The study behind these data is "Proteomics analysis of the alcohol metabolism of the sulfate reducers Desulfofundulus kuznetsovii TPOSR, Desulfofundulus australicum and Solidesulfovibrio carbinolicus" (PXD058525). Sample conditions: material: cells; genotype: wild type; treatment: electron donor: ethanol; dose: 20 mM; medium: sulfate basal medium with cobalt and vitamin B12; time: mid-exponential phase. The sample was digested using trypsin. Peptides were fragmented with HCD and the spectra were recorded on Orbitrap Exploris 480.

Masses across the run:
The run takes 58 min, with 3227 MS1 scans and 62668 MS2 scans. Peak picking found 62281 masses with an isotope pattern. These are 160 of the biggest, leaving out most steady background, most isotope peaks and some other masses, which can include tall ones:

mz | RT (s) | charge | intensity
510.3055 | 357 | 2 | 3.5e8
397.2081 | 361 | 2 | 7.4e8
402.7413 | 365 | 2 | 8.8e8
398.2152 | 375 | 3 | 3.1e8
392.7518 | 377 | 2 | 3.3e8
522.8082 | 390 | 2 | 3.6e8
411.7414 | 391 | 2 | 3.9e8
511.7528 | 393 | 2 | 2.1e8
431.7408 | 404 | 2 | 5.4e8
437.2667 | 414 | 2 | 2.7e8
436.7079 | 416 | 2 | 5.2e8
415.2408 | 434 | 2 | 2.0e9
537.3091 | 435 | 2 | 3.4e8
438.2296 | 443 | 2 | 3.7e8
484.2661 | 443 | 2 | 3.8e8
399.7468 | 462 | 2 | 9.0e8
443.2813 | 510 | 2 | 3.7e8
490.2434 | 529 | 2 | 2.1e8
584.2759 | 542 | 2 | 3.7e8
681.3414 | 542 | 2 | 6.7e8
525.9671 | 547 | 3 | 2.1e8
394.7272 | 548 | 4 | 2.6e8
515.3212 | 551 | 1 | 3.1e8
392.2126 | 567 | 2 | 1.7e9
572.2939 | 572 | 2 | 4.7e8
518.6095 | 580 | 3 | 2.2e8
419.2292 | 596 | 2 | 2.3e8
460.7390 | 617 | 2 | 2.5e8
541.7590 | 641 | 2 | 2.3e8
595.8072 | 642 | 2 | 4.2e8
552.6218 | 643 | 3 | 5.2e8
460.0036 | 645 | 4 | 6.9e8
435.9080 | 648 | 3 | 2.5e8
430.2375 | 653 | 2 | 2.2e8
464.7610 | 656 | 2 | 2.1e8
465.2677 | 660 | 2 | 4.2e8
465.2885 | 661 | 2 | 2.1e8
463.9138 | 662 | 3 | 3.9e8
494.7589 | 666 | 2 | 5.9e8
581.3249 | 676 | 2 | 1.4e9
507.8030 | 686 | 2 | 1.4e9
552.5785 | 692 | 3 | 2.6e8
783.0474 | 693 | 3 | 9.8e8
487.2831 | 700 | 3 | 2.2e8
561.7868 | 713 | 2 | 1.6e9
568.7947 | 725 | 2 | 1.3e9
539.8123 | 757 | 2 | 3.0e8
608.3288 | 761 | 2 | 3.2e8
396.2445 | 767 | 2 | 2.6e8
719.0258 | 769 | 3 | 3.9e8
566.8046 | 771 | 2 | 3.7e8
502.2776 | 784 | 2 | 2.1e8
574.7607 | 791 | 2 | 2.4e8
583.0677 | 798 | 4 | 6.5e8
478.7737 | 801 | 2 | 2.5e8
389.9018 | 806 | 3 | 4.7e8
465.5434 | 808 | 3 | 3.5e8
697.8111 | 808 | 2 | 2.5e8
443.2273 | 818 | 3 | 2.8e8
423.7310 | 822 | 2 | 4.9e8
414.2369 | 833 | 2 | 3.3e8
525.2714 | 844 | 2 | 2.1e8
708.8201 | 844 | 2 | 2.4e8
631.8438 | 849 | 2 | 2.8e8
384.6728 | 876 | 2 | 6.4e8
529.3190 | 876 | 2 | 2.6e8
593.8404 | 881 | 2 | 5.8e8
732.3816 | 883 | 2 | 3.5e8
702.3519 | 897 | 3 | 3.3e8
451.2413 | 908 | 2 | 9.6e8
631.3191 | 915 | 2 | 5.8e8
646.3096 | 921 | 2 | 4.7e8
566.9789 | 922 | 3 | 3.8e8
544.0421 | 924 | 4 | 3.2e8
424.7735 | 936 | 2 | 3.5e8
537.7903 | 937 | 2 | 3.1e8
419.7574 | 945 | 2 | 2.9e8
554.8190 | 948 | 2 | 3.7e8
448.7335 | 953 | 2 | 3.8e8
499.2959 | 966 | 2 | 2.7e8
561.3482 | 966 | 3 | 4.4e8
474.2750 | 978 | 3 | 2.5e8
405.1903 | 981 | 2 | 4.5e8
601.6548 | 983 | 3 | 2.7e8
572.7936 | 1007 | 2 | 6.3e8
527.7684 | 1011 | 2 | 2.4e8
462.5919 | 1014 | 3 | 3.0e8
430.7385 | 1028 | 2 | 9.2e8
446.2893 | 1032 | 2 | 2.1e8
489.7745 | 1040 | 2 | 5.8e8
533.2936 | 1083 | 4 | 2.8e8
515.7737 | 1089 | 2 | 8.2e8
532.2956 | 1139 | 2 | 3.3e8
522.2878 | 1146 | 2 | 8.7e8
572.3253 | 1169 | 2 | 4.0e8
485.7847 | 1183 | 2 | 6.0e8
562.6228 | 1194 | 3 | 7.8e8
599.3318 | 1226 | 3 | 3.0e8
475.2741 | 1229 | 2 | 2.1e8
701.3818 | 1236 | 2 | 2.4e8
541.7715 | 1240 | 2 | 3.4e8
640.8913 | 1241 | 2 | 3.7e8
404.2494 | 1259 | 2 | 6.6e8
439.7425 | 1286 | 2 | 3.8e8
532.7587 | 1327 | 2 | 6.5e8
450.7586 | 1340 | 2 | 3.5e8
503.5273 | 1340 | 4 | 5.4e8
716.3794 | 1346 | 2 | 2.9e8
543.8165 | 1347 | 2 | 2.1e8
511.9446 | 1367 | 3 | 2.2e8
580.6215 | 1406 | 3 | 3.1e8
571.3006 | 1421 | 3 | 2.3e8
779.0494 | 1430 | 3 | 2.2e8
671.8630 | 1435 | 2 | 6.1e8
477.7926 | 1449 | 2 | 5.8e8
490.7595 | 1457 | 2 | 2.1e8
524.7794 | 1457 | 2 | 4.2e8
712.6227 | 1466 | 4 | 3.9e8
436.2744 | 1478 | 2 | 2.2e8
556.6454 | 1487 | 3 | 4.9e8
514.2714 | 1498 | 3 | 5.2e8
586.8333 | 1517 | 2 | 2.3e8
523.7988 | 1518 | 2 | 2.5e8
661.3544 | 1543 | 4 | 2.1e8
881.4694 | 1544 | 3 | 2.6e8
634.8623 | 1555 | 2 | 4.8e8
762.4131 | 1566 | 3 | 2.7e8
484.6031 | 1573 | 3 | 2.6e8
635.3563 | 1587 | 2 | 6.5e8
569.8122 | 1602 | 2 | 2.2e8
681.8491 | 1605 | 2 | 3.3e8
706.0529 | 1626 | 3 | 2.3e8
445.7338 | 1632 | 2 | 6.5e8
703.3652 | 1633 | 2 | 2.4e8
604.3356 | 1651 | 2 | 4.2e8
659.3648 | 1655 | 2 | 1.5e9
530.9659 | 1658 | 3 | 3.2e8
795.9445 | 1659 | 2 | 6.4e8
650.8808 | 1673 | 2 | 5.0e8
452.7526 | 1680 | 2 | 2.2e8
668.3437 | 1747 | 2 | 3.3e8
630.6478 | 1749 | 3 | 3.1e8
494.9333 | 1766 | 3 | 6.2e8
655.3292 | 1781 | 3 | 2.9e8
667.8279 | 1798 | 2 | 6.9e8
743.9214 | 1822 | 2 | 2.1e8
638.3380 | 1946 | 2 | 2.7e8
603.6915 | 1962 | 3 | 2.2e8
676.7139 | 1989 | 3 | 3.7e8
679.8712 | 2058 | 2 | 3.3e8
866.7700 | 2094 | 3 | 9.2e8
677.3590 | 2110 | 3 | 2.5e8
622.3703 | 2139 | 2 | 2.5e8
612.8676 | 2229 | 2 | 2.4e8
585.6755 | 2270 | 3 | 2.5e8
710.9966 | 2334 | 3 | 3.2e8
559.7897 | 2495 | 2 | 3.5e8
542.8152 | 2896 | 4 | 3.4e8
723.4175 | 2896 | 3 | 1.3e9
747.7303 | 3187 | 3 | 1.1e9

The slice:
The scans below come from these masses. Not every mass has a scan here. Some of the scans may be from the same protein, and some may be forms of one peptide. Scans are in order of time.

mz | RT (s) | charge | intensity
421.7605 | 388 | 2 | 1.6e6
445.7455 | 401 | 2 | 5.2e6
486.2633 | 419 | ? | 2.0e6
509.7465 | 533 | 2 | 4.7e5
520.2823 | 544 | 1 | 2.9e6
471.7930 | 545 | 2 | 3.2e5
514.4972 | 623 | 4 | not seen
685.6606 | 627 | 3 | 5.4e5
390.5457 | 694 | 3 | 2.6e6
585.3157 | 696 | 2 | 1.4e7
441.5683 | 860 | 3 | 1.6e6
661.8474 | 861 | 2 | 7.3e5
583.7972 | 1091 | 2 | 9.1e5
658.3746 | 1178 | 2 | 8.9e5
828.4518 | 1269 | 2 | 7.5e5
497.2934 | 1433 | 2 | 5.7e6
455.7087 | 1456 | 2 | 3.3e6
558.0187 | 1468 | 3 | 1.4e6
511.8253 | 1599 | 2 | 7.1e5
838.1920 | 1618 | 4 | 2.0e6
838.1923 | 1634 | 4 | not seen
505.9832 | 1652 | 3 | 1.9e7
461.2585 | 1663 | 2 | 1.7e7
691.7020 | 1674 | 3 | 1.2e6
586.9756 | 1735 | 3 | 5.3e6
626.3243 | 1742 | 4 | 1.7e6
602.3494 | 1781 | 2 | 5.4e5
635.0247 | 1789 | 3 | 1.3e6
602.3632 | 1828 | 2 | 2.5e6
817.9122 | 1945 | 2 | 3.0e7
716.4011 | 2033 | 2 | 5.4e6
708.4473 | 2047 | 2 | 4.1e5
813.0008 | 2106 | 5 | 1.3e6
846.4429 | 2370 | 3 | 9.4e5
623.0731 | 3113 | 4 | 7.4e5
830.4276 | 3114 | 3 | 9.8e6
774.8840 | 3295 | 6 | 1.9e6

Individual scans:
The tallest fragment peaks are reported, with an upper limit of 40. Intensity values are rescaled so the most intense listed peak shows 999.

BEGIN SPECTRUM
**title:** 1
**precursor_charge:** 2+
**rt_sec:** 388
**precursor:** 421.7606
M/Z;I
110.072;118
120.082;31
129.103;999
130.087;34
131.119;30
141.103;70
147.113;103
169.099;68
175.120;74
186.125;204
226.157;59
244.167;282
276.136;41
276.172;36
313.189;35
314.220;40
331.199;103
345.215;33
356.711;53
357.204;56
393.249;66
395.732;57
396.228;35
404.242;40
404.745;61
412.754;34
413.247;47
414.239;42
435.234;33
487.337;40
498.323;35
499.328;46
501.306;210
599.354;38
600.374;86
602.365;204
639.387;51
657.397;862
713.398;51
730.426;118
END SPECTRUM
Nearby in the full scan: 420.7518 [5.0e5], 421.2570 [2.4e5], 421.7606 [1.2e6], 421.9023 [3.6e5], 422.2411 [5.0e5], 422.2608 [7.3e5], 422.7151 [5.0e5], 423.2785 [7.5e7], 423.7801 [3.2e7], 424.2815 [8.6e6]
Peak labels:
y1 147.113
y2 244.167
y3 331.199
y5 501.306
y6 600.374
y7 657.397
y8++ 393.249
b2 186.125
b7 599.354
y1-H2O 129.103
y1-NH3 130.087
y2-H2O 226.157
y3-H2O 313.189
y7-H2O 639.387
b2-NH3 169.099
parent-H2O++ 412.754
parent-NH3++ 413.247
Plausible peptides:
#1 GKGVGLSPK, 99%

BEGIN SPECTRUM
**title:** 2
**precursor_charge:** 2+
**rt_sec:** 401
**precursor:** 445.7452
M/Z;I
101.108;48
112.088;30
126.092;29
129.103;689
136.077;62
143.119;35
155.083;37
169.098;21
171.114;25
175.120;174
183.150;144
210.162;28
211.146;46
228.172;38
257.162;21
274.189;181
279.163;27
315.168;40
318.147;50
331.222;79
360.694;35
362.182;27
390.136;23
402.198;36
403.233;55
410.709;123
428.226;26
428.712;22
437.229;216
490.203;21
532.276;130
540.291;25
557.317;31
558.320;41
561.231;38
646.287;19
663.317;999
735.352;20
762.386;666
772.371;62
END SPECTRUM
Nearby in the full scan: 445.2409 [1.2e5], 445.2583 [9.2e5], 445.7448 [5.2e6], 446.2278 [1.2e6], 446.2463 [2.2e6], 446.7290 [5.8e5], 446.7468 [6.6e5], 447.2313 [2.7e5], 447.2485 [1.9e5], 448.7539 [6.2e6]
Peak labels:
y1 175.120
y2 274.189
y3 403.233
y4 532.276
y5 663.317
y6 762.386
b2 228.172
y2-NH3 257.162
y5-NH3 646.287
b2-H2O 210.162
b2-NH3 211.146
a1 101.108
a3 331.222
parent-NH3++ 437.229
internal MEE 390.136
immonium R-NH3 112.088
Plausible peptides:
#1 KVMEEVR, 99%

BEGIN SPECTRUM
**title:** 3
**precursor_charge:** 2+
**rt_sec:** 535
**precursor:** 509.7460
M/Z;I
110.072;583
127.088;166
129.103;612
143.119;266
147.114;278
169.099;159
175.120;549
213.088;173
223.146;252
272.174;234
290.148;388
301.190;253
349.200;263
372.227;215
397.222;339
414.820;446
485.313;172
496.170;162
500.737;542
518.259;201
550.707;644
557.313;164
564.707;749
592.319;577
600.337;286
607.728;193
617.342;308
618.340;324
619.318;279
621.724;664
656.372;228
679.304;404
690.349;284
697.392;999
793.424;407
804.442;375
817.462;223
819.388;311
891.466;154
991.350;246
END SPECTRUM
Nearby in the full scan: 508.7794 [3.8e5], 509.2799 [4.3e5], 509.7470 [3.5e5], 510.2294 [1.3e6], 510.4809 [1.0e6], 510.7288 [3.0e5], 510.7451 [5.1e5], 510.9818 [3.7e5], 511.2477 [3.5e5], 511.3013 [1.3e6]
Peak labels:
y1 175.120
y2 290.148
y4 518.259
y6 690.349
y7 819.388
parent-H2O++ 500.737
Plausible peptides:
#1 QAEATLDDR, 99%

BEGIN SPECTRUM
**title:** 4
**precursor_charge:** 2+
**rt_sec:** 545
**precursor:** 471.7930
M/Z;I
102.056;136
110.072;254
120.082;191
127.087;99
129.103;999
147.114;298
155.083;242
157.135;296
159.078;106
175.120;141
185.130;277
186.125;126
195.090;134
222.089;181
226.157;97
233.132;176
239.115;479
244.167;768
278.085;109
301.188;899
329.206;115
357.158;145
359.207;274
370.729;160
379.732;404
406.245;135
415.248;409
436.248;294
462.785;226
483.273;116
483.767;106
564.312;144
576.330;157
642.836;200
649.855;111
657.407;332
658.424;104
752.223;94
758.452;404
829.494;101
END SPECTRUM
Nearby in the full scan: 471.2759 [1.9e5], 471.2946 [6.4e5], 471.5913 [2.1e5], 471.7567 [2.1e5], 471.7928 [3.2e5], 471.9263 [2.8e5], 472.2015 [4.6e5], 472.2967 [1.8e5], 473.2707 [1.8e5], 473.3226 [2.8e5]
Peak labels:
y1 175.120
y3 359.207
y6 657.407
y6++ 329.206
y7 758.452
y7++ 379.732
y8 829.494
y8++ 415.248
b2 185.130
y7-H2O++ 370.729
y8-H2O++ 406.245
a2 157.135
parent-H2O++ 462.785
Plausible peptides:
#1 LATGKLPSR, 80%

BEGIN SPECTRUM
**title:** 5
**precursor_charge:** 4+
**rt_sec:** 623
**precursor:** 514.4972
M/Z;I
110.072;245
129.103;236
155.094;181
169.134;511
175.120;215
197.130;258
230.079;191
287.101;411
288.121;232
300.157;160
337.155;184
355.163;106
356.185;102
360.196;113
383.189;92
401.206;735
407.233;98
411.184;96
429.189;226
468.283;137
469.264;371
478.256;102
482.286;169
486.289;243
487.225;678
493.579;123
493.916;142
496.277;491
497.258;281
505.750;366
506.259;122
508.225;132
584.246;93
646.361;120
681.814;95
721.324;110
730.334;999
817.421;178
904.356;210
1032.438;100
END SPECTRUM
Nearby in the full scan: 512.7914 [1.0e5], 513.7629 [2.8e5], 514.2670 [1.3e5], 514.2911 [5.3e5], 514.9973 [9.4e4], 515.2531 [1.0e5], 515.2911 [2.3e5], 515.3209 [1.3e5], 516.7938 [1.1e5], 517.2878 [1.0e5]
Peak labels:
y1 175.120
y4 508.225
y8 904.356
y9 1032.438
y12++ 681.814
y13++ 730.334
y13+++ 487.225
b2 230.079
b3 287.101
y13-H2O++ 721.324
immonium H 110.072
Plausible peptides:
#1 DNGIPVPSDKKGSDHSMDR, 90%

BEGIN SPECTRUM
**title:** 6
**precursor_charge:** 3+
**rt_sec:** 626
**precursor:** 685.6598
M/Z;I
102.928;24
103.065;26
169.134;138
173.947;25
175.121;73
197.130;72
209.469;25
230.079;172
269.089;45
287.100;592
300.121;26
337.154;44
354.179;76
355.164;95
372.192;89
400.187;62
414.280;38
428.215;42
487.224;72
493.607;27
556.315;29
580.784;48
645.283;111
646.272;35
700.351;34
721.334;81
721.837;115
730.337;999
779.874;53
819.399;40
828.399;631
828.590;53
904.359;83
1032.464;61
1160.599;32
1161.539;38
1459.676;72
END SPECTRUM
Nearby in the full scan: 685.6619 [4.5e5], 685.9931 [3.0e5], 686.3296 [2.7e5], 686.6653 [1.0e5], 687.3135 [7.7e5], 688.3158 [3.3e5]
The same neutral mass as scan 5, at another charge and at about the same time. Recurring here: that scan's b2, b3, y1, y8 and y13++.
Peak labels:
y1 175.121
y5 645.283
y8 904.359
y9 1032.464
y10++ 580.784
y13 1459.676
y13++ 730.337
y14++ 779.874
y15++ 828.399
b2 230.079
b3 287.100
b4 400.187
y13-H2O++ 721.334
y13-NH3++ 721.837
y15-H2O++ 819.399
b3-H2O 269.089
a4 372.192
internal PV-CO 169.134
internal PV 197.130
internal PSD 300.121
internal PSDK 428.215
internal PSDKK 556.315
Plausible peptides:
#1 DNGIPVPSDKKGSDHSMDR, 99%

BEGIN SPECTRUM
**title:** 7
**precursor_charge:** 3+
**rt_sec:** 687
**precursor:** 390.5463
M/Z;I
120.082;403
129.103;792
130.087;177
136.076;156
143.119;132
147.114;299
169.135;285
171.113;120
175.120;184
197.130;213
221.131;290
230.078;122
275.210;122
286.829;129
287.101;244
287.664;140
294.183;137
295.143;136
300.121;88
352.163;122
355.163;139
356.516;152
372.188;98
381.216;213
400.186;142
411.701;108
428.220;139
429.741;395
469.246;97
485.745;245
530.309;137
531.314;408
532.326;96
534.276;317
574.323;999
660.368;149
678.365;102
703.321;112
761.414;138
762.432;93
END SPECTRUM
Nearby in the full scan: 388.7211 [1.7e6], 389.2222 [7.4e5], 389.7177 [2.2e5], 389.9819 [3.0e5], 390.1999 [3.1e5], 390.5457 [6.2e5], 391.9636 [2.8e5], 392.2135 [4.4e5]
Compared with scan 6, the neutral mass is about 885.34 Da lighter. The peaks in common include scan 6's b2, b3 and b4. Moved by the same mass, divided by the ion's charge: scan 6's y13 to 574.323 (y5 here), y13++ to 287.664 (y5++ here).
Peak labels:
y1 147.114
y2 275.210
y5 574.323
y5++ 287.664
b2 230.078
b3 287.101
b4 400.186
y1-H2O 129.103
y1-NH3 130.087
a4 372.188
internal PVP 294.183
internal PSD 300.121
internal PVPS 381.216
internal PSDK 428.220
Plausible peptides:
#1 DNGIPVPSDKK, 99%

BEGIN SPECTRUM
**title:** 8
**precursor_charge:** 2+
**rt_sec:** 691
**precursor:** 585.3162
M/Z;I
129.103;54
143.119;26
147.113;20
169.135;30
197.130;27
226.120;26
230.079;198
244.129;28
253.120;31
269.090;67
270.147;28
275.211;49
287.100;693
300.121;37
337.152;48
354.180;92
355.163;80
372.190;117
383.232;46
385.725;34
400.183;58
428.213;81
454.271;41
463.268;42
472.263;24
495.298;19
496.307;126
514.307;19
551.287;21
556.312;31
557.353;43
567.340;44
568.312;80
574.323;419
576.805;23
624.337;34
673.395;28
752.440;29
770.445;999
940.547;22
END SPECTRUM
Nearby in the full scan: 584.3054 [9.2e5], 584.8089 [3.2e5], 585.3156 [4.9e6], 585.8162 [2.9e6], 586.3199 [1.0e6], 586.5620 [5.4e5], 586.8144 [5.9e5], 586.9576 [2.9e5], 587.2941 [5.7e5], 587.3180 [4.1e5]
Same neutral mass as scan 7, at another charge and at about the same time. Shared peaks include that scan's b2, b3, b4, y1, y2 and y5.
Peak labels:
y1 147.113
y2 275.211
y5 574.323
y6 673.395
y7 770.445
y7++ 385.725
y9 940.547
b2 230.079
b3 287.100
b4 400.183
y1-H2O 129.103
y5-H2O 556.312
y7-H2O 752.440
b3-H2O 269.090
a4 372.190
parent-NH3++ 576.805
internal PV-CO 169.135
internal PV 197.130
internal DK 244.129
internal PSD 300.121
internal PSDK 428.213
internal PVPSDK 624.337
Plausible peptides:
#1 DNGIPVPSDKK, 99%

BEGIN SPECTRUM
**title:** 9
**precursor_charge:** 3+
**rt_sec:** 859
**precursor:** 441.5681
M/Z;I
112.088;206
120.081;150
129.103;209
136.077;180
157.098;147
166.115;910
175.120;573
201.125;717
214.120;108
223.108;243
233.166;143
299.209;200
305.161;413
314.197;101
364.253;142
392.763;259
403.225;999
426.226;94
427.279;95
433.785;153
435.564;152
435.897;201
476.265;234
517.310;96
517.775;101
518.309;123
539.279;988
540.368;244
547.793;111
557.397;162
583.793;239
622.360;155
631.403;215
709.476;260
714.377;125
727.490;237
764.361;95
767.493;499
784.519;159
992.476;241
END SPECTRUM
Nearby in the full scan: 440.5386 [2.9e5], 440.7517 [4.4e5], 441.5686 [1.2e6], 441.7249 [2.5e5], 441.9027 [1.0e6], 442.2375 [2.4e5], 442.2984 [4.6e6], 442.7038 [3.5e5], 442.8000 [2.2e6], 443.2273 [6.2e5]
Peak labels:
y1 175.120
y2++ 166.115
y4++ 305.161
y6++ 426.226
y8++ 547.793
y9+++ 403.225
b6 714.377
b8 992.476
y2-NH3 314.197
y8-NH3++ 539.279
a2 201.125
parent-H2O+++ 435.564
parent-NH3+++ 435.897
immonium R-NH3 112.088
immonium Y 136.077
Plausible peptides:
#1 DLSRLEYDRR, 99%

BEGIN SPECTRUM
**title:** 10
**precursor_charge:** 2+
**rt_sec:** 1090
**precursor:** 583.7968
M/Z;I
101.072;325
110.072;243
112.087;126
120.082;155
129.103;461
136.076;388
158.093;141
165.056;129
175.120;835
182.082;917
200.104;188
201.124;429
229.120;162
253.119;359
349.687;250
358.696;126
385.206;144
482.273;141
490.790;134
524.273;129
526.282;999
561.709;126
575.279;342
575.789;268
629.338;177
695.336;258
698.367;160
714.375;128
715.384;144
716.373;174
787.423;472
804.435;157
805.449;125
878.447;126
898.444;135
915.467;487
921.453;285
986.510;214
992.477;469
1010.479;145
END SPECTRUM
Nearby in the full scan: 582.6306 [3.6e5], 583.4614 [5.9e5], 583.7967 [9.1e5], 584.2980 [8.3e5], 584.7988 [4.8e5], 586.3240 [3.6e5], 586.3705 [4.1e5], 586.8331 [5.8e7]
Compared with scan 9, the neutral mass is about 156.10 Da lighter. The peaks in common include that scan's b6, b8 and y1.
Peak labels:
y1 175.120
y5 695.336
y8++ 526.282
b2 229.120
b6 714.375
b8 992.477
y1-NH3 158.093
y7-NH3 921.453
a2 201.124
parent-NH3++ 575.279
immonium R-NH3 112.087
immonium Y 136.076
Plausible peptides:
#1 DLSRLEYDR, 80%

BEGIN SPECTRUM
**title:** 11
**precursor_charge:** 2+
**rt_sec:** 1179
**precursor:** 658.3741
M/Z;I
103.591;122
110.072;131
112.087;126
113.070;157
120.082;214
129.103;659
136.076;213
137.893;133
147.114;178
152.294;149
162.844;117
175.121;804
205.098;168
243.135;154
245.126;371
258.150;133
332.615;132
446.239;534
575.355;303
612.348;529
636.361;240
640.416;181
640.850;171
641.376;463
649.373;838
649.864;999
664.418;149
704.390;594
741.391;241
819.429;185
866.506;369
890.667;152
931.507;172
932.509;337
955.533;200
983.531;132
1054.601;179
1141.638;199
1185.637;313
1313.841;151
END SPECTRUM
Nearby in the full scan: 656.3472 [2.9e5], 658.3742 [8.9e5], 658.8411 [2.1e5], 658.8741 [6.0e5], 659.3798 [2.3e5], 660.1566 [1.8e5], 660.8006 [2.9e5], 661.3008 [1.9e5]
Peak labels:
y1 175.121
y5 575.355
y6 704.390
y7 819.429
y8 932.509
b6 612.348
b7 741.391
b9 955.533
b10 1054.601
b11 1141.638
y2-NH3 245.126
y11-NH3 1185.637
parent-H2O++ 649.373
parent-NH3++ 649.864
internal EL 243.135
immonium R-NH3 112.087
Plausible peptides:
#1 IGGRLDELTVSR, 99%

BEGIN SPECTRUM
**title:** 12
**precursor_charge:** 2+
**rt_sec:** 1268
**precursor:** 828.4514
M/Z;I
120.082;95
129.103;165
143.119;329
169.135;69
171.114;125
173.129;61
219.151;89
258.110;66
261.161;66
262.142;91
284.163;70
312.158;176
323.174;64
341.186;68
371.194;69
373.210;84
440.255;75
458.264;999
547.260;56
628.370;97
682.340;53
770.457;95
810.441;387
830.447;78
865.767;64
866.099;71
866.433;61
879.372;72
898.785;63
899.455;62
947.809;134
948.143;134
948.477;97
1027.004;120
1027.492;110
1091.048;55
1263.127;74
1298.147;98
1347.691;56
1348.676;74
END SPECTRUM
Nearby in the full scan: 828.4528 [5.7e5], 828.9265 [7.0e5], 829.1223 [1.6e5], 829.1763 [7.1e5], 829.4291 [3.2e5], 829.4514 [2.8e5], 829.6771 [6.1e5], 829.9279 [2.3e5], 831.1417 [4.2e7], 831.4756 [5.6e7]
Peak labels: no assignments
Plausible peptides: none found

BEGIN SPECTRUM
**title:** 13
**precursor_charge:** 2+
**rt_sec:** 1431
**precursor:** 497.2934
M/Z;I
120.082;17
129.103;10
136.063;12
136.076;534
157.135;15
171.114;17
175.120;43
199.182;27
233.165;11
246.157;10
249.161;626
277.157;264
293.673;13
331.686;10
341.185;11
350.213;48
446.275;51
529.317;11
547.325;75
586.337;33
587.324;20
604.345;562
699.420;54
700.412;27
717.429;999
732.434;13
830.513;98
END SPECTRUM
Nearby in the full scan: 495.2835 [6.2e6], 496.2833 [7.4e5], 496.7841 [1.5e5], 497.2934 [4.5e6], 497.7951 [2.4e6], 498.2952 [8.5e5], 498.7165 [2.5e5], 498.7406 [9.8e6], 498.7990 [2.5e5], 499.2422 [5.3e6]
Peak labels:
y1 175.120
y2 246.157
y4 446.275
y5 547.325
y6 604.345
y7 717.429
y8 830.513
b2 277.157
y5-H2O 529.317
y6-H2O 586.337
y6-NH3 587.324
y6-H2O++ 293.673
y7-H2O 699.420
y7-H2O++ 350.213
a2 249.161
internal LG 171.114
immonium Y 136.076
Plausible peptides:
#1 YLLGTSIAR, 99%

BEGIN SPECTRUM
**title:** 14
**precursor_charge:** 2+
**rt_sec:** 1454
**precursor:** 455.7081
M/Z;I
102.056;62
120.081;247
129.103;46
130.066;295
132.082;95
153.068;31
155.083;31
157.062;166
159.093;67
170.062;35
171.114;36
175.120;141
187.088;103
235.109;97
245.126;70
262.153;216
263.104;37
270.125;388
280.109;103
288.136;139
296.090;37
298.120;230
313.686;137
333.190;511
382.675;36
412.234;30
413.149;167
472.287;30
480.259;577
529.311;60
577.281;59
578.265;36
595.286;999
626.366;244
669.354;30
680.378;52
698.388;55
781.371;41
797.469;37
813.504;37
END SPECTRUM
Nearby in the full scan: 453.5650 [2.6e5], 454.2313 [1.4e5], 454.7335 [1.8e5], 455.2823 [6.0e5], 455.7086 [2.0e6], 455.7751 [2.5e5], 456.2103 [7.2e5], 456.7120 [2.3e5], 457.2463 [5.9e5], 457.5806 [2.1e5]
Peak labels:
y1 175.120
y2 262.153
y3 333.190
y4 480.259
y5 595.286
y6 781.371
y2-NH3 245.126
y5-H2O 577.281
y5-NH3 578.265
y6-NH3++ 382.675
b2-H2O 298.120
b3-H2O 413.149
a1 102.056
a2 288.136
internal DF-CO 235.109
internal DF 263.104
immonium F 120.081
immonium W 159.093
Plausible peptides:
#1 EWDFASR, 99%

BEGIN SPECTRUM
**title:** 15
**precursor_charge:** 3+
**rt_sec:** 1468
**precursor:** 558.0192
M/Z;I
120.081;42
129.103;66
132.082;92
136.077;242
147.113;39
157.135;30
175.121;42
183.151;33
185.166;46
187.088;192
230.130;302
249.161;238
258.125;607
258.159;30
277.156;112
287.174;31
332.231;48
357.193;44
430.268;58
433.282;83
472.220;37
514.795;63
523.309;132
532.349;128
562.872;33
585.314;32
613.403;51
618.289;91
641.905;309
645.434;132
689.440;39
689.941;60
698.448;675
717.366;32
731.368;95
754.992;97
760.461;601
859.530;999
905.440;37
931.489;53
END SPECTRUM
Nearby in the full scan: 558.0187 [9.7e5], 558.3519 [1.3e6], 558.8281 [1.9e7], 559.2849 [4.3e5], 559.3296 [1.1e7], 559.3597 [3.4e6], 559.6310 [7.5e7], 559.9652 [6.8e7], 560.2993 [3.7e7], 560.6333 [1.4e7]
Peak labels:
y1 175.121
y10++ 562.872
y12++ 641.905
y13++ 698.448
y14++ 754.992
b2 277.156
y13-H2O++ 689.440
y13-NH3++ 689.941
a2 249.161
immonium Y 136.077
Plausible peptides:
#1 YLLGTSIARPLIAKR, 90%
Probable second peptide in the scan: AWVDIVTGKK (2+), giving y1 147.113, b2 258.125, y3 332.231, b3 357.193, y4 433.282, b4 472.220, y5 532.349, y6 645.434, y7 760.461, y8 859.530

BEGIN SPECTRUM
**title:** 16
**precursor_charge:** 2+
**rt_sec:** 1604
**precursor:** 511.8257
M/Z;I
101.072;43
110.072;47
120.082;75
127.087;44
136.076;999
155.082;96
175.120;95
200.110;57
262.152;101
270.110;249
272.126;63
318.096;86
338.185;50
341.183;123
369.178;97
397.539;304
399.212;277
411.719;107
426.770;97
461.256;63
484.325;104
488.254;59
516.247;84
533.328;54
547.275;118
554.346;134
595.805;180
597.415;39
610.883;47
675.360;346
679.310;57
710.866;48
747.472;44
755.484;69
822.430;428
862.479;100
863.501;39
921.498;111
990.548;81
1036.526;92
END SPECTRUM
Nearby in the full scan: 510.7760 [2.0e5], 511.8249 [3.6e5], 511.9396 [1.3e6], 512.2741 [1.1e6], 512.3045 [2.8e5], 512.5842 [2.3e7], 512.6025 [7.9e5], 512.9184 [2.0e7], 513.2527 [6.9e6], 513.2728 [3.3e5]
Peak labels:
y1 175.120
y4 484.325
y5 597.415
y7 755.484
y8++ 426.770
Plausible peptides:
#1 LGPGTLPLVR, 90%

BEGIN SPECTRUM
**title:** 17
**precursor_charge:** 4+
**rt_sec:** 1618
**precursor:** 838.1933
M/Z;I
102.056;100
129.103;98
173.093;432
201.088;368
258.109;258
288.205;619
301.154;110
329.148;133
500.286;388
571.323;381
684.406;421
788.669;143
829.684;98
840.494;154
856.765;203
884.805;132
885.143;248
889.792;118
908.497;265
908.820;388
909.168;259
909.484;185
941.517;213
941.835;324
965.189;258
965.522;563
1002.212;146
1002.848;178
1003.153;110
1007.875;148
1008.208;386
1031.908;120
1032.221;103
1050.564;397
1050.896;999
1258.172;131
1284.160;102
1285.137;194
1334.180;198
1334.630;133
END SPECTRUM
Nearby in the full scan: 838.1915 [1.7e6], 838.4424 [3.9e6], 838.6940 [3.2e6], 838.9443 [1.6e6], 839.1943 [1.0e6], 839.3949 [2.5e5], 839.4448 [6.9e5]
Peak labels:
y2 288.205
y4 500.286
y5 571.323
y6 684.406
y8 840.494
y17++ 965.522
y24++ 1258.172
y25+++ 884.805
y27+++ 941.517
y28+++ 965.189
y29+++ 1007.875
y31+++ 1050.564
b2 201.088
b3 258.109
b4 329.148
a2 173.093
a4 301.154
immonium E 102.056
y25+++ 13C 885.143
y29+++ 13C 1008.208
y31+++ 13C 1050.896
Plausible peptides:
#1 AEGAQAVAHGATGKGNDQVRFELTTGVLAPDLR, 90%

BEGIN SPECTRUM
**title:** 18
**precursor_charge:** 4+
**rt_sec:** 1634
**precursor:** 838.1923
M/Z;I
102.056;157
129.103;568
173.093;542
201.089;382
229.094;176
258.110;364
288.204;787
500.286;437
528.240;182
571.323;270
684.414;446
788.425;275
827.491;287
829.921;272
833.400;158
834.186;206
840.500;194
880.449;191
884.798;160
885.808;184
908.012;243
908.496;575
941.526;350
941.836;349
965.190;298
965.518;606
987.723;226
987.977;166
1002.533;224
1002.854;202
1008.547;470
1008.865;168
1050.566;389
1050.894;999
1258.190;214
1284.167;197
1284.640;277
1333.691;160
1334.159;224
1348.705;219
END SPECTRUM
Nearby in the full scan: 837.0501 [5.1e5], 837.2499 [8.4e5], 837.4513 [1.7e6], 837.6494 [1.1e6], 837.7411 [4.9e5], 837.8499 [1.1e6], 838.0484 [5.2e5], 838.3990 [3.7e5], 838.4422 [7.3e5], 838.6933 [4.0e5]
The same precursor as scan 17 and at about the same time. Recurring here: that scan's y5, y6, y8, y17++, y24++, y25+++, y28+++ and y31+++.
Peak labels:
y2 288.204
y4 500.286
y5 571.323
y6 684.414
y8 840.500
y9 941.526
y16++ 908.012
y17++ 965.518
y24++ 1258.190
y25+++ 884.798
y26+++ 908.496
y28+++ 965.190
y31+++ 1050.566
b2 201.089
b3 258.110
b6 528.240
b26++ 1284.167
b27++ 1333.691
a2 173.093
immonium E 102.056
y31+++ 13C 1050.894
Plausible peptides:
#1 AEGAQAVAHGATGKGNDQVRFELTTGVLAPDLR, 90%

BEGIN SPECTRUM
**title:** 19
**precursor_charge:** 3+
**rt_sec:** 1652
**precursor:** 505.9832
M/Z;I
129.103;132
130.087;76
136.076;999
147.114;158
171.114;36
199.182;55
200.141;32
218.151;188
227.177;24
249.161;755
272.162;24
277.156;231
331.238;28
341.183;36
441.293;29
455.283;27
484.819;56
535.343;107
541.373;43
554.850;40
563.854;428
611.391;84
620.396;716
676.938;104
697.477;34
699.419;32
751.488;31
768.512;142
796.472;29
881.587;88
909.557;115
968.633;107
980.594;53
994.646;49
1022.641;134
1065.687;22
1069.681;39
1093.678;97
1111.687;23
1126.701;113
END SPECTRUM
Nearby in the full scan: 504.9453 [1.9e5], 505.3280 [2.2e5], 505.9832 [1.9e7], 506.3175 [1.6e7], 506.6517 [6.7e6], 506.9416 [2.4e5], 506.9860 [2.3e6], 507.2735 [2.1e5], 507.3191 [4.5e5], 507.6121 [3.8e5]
Relative to scan 15, the neutral mass is about 156.11 Da lighter. The peaks in common include that scan's b2. Shifted by that mass, divided by the ion's charge: that scan's y10++ to 484.819 (y9++ here), y12++ to 563.854 (y11++ here), y13++ to 620.396 (y12++ here), y14++ to 676.938 (y13++ here).
Peak labels:
y1 147.114
y2 218.151
y3 331.238
y5 541.373
y6 697.477
y7 768.512
y9 968.633
y9++ 484.819
y10 1069.681
y10++ 535.343
y11 1126.701
y11++ 563.854
y12++ 620.396
y13++ 676.938
b2 277.156
y1-H2O 129.103
y1-NH3 130.087
y2-H2O 200.141
y7-NH3 751.488
y11-H2O++ 554.850
y12-H2O++ 611.391
a2 249.161
internal LG 171.114
internal LL-CO 199.182
internal LL 227.177
internal LGT 272.162
immonium Y 136.076
Plausible peptides:
#1 YLLGTSIARPLIAK, 99%

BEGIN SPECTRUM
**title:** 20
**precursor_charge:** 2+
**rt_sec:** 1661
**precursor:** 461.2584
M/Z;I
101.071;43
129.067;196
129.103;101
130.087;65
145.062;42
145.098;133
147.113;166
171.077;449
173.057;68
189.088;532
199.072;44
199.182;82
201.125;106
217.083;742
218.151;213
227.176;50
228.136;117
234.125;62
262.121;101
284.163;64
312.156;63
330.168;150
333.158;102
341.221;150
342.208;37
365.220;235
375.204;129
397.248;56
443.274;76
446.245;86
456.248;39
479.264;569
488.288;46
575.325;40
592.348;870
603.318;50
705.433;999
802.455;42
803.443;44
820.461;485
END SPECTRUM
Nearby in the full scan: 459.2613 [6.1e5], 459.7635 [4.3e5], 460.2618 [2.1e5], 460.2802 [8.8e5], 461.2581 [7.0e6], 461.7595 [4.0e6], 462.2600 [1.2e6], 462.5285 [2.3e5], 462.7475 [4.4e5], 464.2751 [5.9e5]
Peak labels:
y1 147.113
y2 218.151
y3 365.220
y4 479.264
y5 592.348
y6 705.433
y7 820.461
b2 217.083
b3 330.168
y1-H2O 129.103
y1-NH3 130.087
y2-NH3 201.125
y5-NH3 575.325
y7-H2O 802.455
b2-H2O 199.072
b3-H2O 312.156
a2 189.088
internal LL-CO 199.182
internal LL 227.176
internal LN 228.136
internal NF-CO 234.125
internal NF 262.121
internal NFA 333.158
internal LLN 341.221
internal LNF 375.204
internal LNFA 446.245
internal DLLN 456.248
internal LLNF 488.288
Plausible peptides:
#1 TDLLNFAK, 99%

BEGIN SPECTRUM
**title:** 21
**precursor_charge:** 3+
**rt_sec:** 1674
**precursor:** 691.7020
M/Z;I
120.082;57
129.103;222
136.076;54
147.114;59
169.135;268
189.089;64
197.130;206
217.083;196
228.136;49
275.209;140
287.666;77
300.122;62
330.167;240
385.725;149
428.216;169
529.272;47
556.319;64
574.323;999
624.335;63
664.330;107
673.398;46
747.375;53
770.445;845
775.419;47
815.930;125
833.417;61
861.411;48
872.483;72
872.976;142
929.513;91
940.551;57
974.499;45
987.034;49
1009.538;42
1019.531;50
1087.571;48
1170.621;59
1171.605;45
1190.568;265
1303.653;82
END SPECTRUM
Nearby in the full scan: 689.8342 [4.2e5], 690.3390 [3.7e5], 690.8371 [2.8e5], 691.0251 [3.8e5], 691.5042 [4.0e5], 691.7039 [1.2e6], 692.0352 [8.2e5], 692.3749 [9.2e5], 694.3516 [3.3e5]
Relative to scan 8, this peptide measures about 903.47 Da heavier. The peaks in common include scan 8's y1, y2, y5, y6, y7, y7++ and y9. Moved by the same mass: that scan's b3 to 1190.568 (b11 here), b4 to 1303.653 (b12 here).
Peak labels:
y1 147.114
y2 275.209
y5 574.323
y5++ 287.666
y6 673.398
y7 770.445
y7++ 385.725
y9 940.551
y15++ 815.930
y16++ 872.483
b2 217.083
b3 330.167
b11 1190.568
b12 1303.653
y1-H2O 129.103
y5-H2O 556.319
a2 189.089
internal PV-CO 169.135
internal PV 197.130
internal LN 228.136
internal PSD 300.122
internal PSDK 428.216
internal PVPSDK 624.335
immonium F 120.082
Plausible peptides:
#1 TDLLNFAKDN(+0.98)GIPVPSDKK, 90%

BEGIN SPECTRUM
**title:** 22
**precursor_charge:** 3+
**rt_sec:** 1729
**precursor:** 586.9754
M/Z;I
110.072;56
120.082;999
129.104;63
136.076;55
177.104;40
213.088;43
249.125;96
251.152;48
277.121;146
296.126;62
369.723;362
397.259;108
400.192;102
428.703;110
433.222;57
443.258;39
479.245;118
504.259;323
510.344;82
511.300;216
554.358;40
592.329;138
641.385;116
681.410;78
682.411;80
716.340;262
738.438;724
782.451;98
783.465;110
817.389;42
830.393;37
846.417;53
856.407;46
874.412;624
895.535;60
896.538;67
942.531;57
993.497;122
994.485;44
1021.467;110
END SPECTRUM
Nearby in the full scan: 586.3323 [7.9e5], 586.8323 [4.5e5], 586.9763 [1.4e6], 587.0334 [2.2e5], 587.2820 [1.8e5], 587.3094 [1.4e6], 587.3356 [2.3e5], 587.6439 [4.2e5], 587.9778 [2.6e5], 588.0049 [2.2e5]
Peak labels:
y3 397.259
y4 510.344
y5 641.385
y6 738.438
y6++ 369.723
y7++ 443.258
y8 942.531
b3 433.222
b4 504.259
b6 716.340
b7 817.389
b8 874.412
y1-H2O 129.104
b7-H2O++ 400.192
b8-H2O 856.407
b8-H2O++ 428.703
a8 846.417
internal PD 213.088
internal FE-CO 249.125
internal LH 251.152
internal FE 277.121
internal PMLH 479.245
internal PMLHL 592.329
immonium H 110.072
immonium F 120.082
Plausible peptides:
#1 RFEAPDTGFPMLHLK, 99%

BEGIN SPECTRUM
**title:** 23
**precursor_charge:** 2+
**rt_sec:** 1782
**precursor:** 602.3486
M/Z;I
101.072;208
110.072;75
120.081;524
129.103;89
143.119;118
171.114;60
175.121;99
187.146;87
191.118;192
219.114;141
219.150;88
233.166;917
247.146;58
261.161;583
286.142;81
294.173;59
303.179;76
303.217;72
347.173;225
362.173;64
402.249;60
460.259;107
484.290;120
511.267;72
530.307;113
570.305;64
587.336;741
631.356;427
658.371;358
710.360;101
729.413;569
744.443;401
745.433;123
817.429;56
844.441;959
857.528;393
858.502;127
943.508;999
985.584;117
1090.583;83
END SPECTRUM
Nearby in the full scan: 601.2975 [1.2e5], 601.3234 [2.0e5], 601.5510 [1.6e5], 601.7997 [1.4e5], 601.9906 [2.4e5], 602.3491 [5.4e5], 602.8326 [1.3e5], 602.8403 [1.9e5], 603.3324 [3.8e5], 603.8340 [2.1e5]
Peak labels:
y1 175.121
y3 303.179
y4 402.249
y5 530.307
y6 631.356
y7 744.443
y8 857.528
y9 985.584
b2 219.114
b3 347.173
b4 460.259
y9-H2O++ 484.290
a2 191.118
immonium Q 101.072
immonium F 120.081
Plausible peptides:
#1 AFQLLTQVAGR, 99%
Probable second peptide in the scan: LFVDAAPIAMR (2+), giving b2 261.161, y5 587.336, y6 658.371, y7 729.413, y8 844.441, y9 943.508, y10 1090.583

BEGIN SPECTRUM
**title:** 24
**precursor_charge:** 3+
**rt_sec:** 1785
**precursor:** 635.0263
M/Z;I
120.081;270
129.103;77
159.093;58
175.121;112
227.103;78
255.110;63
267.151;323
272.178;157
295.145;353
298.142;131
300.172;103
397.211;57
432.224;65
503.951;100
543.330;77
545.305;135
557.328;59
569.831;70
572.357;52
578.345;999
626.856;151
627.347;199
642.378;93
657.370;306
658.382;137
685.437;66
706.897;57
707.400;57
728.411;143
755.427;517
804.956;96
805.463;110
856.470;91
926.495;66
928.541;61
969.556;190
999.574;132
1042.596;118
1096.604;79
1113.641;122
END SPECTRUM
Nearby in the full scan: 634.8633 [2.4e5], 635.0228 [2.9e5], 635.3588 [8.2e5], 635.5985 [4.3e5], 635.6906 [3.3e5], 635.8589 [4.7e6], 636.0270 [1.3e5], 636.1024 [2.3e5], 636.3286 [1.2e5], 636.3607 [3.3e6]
Peak labels:
y1 175.121
y6 657.370
y10 1042.596
y11 1113.641
y11++ 557.328
y13++ 642.378
y14++ 706.897
y15++ 755.427
y15+++ 503.951
y16++ 804.956
b2 295.145
y11-NH3 1096.604
b17-NH3++ 856.470
a2 267.151
internal PE 227.103
internal PEA 298.142
internal VPEA 397.211
immonium F 120.081
y14++ 13C 707.400
y16++ 13C 805.463
Plausible peptides:
#1 FFVPEAVAGSLKPGQSIR, 90%
Probable second peptide in the scan: DRAGWIINLGR (2+), giving y5 572.357, y6 685.437, y8 928.541, y9 999.574

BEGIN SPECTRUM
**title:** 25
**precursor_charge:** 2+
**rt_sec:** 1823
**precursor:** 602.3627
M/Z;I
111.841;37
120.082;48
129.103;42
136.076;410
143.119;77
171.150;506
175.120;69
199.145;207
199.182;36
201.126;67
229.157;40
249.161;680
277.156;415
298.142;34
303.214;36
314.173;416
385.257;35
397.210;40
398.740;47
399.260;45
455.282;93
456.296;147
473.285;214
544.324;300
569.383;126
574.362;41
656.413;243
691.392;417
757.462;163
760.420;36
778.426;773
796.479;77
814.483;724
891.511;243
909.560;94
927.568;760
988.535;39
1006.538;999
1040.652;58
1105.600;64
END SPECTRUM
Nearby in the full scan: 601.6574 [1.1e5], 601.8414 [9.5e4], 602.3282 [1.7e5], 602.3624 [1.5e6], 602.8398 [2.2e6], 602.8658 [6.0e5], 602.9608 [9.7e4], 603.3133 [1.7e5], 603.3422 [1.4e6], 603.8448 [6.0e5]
Relative to scan 13, this peptide measures about 210.14 Da heavier. Shared peaks include scan 13's b2. Moved by the same mass: scan 13's y1 to 385.257 (y3 here), y2 to 456.296 (y4 here), y4 to 656.413 (y6 here), y5 to 757.462 (y7 here), y6 to 814.483 (y8 here).
Peak labels:
y2 229.157
y3 385.257
y4 456.296
y5 569.383
y6 656.413
y7 757.462
y8 814.483
y9 927.568
y10 1040.652
b2 277.156
y8-H2O 796.479
y8-H2O++ 398.740
y9-H2O 909.560
y9-H2O++ 455.282
a2 249.161
internal SI 201.126
immonium Y 136.076
Plausible peptides:
#1 YLLGTSIARPL, 99%

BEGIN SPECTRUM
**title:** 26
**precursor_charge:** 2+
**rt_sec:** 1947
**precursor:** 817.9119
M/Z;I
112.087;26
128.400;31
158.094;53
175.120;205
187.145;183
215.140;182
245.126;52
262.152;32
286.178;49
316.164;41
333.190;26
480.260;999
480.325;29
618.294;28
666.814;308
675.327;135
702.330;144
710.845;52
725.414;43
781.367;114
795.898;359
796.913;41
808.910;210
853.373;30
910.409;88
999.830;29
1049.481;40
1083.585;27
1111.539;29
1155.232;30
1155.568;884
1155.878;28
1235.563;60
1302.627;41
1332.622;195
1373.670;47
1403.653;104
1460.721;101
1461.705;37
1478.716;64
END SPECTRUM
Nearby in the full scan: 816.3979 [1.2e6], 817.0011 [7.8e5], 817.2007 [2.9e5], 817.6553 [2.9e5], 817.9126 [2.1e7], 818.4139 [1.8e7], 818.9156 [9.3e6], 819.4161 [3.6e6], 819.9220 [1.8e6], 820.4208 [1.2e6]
Relative to scan 14, this peptide measures about 724.41 Da heavier. The peaks in common include scan 14's y1, y2, y3, y4 and y6.
Peak labels:
y1 175.120
y2 262.152
y3 333.190
y4 480.260
y6 781.367
y7 910.409
y10++ 675.327
y11++ 710.845
b2 215.140
b3 286.178
b6 725.414
b9 1155.568
b10 1302.627
b11 1373.670
y1-NH3 158.094
y2-NH3 245.126
y3-NH3 316.164
y8-NH3 1049.481
y9-NH3 1235.563
y10-NH3 1332.622
y10-NH3++ 666.814
y11-NH3 1403.653
y11-NH3++ 702.330
a2 187.145
parent-H2O++ 808.910
immonium R-NH3 112.087
Plausible peptides:
#1 TIAPWREWDFASR, 99%

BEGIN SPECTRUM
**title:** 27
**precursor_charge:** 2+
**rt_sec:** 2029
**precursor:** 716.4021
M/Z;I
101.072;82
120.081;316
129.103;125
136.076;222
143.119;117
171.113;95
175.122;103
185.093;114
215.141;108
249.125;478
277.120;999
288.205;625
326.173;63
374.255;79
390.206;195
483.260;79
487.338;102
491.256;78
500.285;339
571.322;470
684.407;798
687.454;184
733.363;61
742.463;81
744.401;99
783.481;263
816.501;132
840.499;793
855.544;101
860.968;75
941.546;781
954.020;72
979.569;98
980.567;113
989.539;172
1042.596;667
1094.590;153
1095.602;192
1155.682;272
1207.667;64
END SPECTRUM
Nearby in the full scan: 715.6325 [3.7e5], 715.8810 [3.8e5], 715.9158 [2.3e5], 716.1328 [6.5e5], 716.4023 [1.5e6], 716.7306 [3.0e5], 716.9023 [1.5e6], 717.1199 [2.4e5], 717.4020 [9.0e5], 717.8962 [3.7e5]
Relative to scan 18, this peptide measures about 1917.95 Da lighter. Shared peaks include scan 18's y2, y4, y5, y6, y8 and y9.
Peak labels:
y1 175.122
y2 288.205
y4 500.285
y5 571.322
y6 684.407
y7 783.481
y8 840.499
y9 941.546
y10 1042.596
y11 1155.682
b2 277.120
b3 390.206
b4 491.256
y4-NH3 483.260
a2 249.125
internal LT 215.141
internal PDL 326.173
immonium F 120.081
Plausible peptides:
#1 FELTTGVLAPDLR, 99%

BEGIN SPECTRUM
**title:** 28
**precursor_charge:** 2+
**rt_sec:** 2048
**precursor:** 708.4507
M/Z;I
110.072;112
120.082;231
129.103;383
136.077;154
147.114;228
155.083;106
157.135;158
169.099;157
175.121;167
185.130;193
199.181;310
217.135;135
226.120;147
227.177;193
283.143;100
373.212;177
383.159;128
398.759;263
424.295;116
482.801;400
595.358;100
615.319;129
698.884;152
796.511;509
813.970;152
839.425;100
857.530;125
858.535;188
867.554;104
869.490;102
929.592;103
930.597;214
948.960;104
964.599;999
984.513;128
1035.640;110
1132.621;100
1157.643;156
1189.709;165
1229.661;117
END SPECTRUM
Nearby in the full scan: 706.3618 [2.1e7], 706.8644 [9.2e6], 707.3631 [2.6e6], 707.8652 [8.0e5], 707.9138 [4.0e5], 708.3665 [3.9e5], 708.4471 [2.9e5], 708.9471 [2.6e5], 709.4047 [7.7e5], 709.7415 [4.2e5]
Peak labels:
y1 175.121
y8 796.511
y8++ 398.759
y9 867.554
y10 964.599
y10++ 482.801
y11 1035.640
y13 1189.709
y13++ 595.358
b2 227.177
a2 199.181
internal GP 155.083
internal LA-CO 157.135
internal PA 169.099
internal LA 185.130
internal GPA 226.120
Plausible peptides:
#1 LLGPAPAPLALVAGR, 80%

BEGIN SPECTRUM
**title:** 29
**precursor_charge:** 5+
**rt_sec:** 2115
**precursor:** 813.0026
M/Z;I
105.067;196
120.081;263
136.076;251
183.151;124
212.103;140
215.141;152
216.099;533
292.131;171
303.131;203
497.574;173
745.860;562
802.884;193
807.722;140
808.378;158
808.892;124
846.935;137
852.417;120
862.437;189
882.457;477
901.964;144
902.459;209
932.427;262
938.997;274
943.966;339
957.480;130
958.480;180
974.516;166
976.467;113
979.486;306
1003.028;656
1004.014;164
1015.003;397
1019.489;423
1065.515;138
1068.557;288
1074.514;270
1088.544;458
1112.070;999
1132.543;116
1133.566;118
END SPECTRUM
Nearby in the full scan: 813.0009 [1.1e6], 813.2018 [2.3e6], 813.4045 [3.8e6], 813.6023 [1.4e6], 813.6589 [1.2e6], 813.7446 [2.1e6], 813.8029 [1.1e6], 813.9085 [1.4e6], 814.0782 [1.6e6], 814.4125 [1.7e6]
Peak labels:
y7 932.427
y9 1132.543
y12++ 745.860
y12+++ 497.574
y13++ 802.884
y14++ 852.417
y16++ 957.480
y17++ 1015.003
y18++ 1065.515
b18++ 1074.514
a2 215.141
immonium F 120.081
immonium Y 136.076
Plausible peptides:
#1 EIYQLWHTFKDNVGISTDPIVNPNFISPHNFMMR, 40%

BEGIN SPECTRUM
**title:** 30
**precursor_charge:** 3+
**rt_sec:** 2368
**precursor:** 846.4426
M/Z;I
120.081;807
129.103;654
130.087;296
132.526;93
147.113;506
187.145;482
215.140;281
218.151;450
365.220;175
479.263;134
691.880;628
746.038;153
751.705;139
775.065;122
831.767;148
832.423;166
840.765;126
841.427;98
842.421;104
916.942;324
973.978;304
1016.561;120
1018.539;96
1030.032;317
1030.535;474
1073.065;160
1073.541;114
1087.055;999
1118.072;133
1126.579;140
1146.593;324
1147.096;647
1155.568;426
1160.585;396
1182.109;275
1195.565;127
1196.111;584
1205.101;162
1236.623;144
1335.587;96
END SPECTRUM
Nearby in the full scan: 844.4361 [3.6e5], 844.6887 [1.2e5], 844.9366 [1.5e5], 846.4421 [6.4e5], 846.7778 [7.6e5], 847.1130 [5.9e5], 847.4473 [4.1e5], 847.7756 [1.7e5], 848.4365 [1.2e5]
Against scan 26, this peptide measures about 902.50 Da heavier. Shared peaks include that scan's b2 and b9. Moved by the same mass, divided by the ion's charge: that scan's y10++ to 1126.579 (y18++ here).
Peak labels:
y1 147.113
y2 218.151
y3 365.220
y4 479.263
y12++ 691.880
y14++ 842.421
y18++ 1126.579
y19+++ 775.065
b2 215.140
b9 1155.568
b15++ 916.942
b17++ 1030.032
b18++ 1087.055
b19++ 1160.585
b20++ 1196.111
y1-H2O 129.103
y1-NH3 130.087
y18-NH3++ 1118.072
a2 187.145
parent-NH3+++ 840.765
immonium F 120.081
b17++ 13C 1030.535
Plausible peptides:
#1 TIAPWREWDFASRTDLLNFAK, 90%

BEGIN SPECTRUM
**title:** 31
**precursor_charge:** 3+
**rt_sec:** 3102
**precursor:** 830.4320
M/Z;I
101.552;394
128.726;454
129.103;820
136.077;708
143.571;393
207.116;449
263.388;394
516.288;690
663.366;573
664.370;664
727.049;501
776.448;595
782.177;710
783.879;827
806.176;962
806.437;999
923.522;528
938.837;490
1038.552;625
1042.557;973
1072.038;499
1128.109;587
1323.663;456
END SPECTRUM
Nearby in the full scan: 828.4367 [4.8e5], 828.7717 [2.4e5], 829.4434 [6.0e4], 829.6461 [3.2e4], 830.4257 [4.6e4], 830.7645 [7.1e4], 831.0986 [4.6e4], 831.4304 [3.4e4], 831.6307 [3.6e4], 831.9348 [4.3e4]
Peak labels:
y4 516.288
y5 663.366
y6 776.448
y7 923.522
y8 1038.552
b13++ 783.879
a2 207.116
immonium Y 136.077
Plausible peptides:
#1 AYIDDLREEFAKDFIFPMLR, 90%

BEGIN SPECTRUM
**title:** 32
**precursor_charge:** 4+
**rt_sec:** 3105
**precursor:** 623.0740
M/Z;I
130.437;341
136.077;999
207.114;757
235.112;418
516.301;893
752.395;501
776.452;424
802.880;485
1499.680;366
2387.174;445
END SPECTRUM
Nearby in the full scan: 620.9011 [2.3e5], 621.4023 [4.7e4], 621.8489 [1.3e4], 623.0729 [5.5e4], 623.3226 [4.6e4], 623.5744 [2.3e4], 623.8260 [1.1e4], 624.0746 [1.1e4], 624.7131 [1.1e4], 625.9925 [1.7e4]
Peak labels:
y4 516.301
y6 776.452
y18+++ 752.395
b2 235.112
a2 207.114
immonium Y 136.077
Plausible peptides:
#1 AYIDDLREEFAKDFIFPMLR, 60%

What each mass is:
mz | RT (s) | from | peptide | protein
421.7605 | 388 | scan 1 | GKGVGLSPK | YkgJ family cysteine cluster protein (A0A4P6HKY8)
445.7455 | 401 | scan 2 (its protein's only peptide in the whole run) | KVMEEVR | Uncharacterized protein (A0A4P6HZP2) (rests on one peptide)
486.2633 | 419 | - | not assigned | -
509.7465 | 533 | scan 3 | QAEATLDDR | Secretion protein HlyD (A0A4P6I1R0)
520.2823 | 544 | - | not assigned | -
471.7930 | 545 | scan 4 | LATGKLPSR (uncertain) | Secretion protein HlyD (A0A4P6I1R0), if the peptide is right
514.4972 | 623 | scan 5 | DNGIPVPSDKKGSDHSMDR | argG
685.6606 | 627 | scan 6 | DNGIPVPSDKKGSDHSMDR | argG
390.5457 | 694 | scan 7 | DNGIPVPSDKK | argG
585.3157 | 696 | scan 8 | DNGIPVPSDKK | argG
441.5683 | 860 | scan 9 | DLSRLEYDRR | Secretion protein HlyD (A0A4P6I1R0)
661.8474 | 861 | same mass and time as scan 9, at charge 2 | DLSRLEYDRR | Secretion protein HlyD (A0A4P6I1R0)
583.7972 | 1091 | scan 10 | DLSRLEYDR (uncertain) | Secretion protein HlyD (A0A4P6I1R0), if the peptide is right
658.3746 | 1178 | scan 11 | IGGRLDELTVSR | Secretion protein HlyD (A0A4P6I1R0)
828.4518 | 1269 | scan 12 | not assigned | -
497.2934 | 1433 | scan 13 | YLLGTSIAR | argG
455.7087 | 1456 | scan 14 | EWDFASR | argG
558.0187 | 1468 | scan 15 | YLLGTSIARPLIAKR | argG
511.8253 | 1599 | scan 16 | LGPGTLPLVR | priA
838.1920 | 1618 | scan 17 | AEGAQAVAHGATGKGNDQVRFELTTGVLAPDLR | argG
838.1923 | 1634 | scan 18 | AEGAQAVAHGATGKGNDQVRFELTTGVLAPDLR | argG
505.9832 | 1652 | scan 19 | YLLGTSIARPLIAK | argG
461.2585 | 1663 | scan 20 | TDLLNFAK | argG
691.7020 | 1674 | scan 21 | TDLLNFAKDN(+0.98)GIPVPSDKK | argG
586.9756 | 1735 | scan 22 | RFEAPDTGFPMLHLK | YkgJ family cysteine cluster protein (A0A4P6HKY8)
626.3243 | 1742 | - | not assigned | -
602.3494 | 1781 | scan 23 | AFQLLTQVAGR | priA
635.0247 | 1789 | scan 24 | FFVPEAVAGSLKPGQSIR | Secretion protein HlyD (A0A4P6I1R0)
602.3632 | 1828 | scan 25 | YLLGTSIARPL | argG
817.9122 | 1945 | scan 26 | TIAPWREWDFASR | argG
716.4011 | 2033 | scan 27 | FELTTGVLAPDLR | argG
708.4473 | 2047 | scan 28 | LLGPAPAPLALVAGR (uncertain) | priA, if the peptide is right
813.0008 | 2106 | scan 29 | EIYQLWHTFKDNVGISTDPIVNPNFISPHNFMMR (only a guess) | -
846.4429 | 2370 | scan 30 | TIAPWREWDFASRTDLLNFAK | argG
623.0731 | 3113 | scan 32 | AYIDDLREEFAKDFIFPMLR (uncertain) | argG, if the peptide is right
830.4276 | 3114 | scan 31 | AYIDDLREEFAKDFIFPMLR | argG
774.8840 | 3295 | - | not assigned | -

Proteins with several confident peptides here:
- Scans 1 and 22: 2 peptides of YkgJ family cysteine cluster protein (C3Y92_08845, A0A4P6HKY8, Solidesulfovibrio carbinolicus). These scans cover residues 80-94 and 189-197 of its 268 residues.
- Scans 3, 9, 11 and 24: 4 peptides of Secretion protein HlyD (C3Y92_11045, A0A4P6I1R0, Solidesulfovibrio carbinolicus). These scans cover residues 43-54, 85-93, 117-126 and 237-254 of its 326 residues. Scans 4 and 10 may belong here too.
- Scans 5, 6, 7, 8, 13, 14, 15, 17, 18, 19, 20, 21, 25, 26, 27, 30 and 31: 14 peptides of Argininosuccinate synthase (argG, A0A4P6HL81, Solidesulfovibrio carbinolicus). These scans cover residues 60-79, 88-102 and 109-181 of its 397 residues. Scan 32 may belong here too.
- Scans 16 and 23: 2 peptides of Replication restart protein PriA (priA, A0A4P6HMD3, Solidesulfovibrio carbinolicus). These scans cover residues 201-210 and 636-646 of its 792 residues. Scan 28 may belong here too.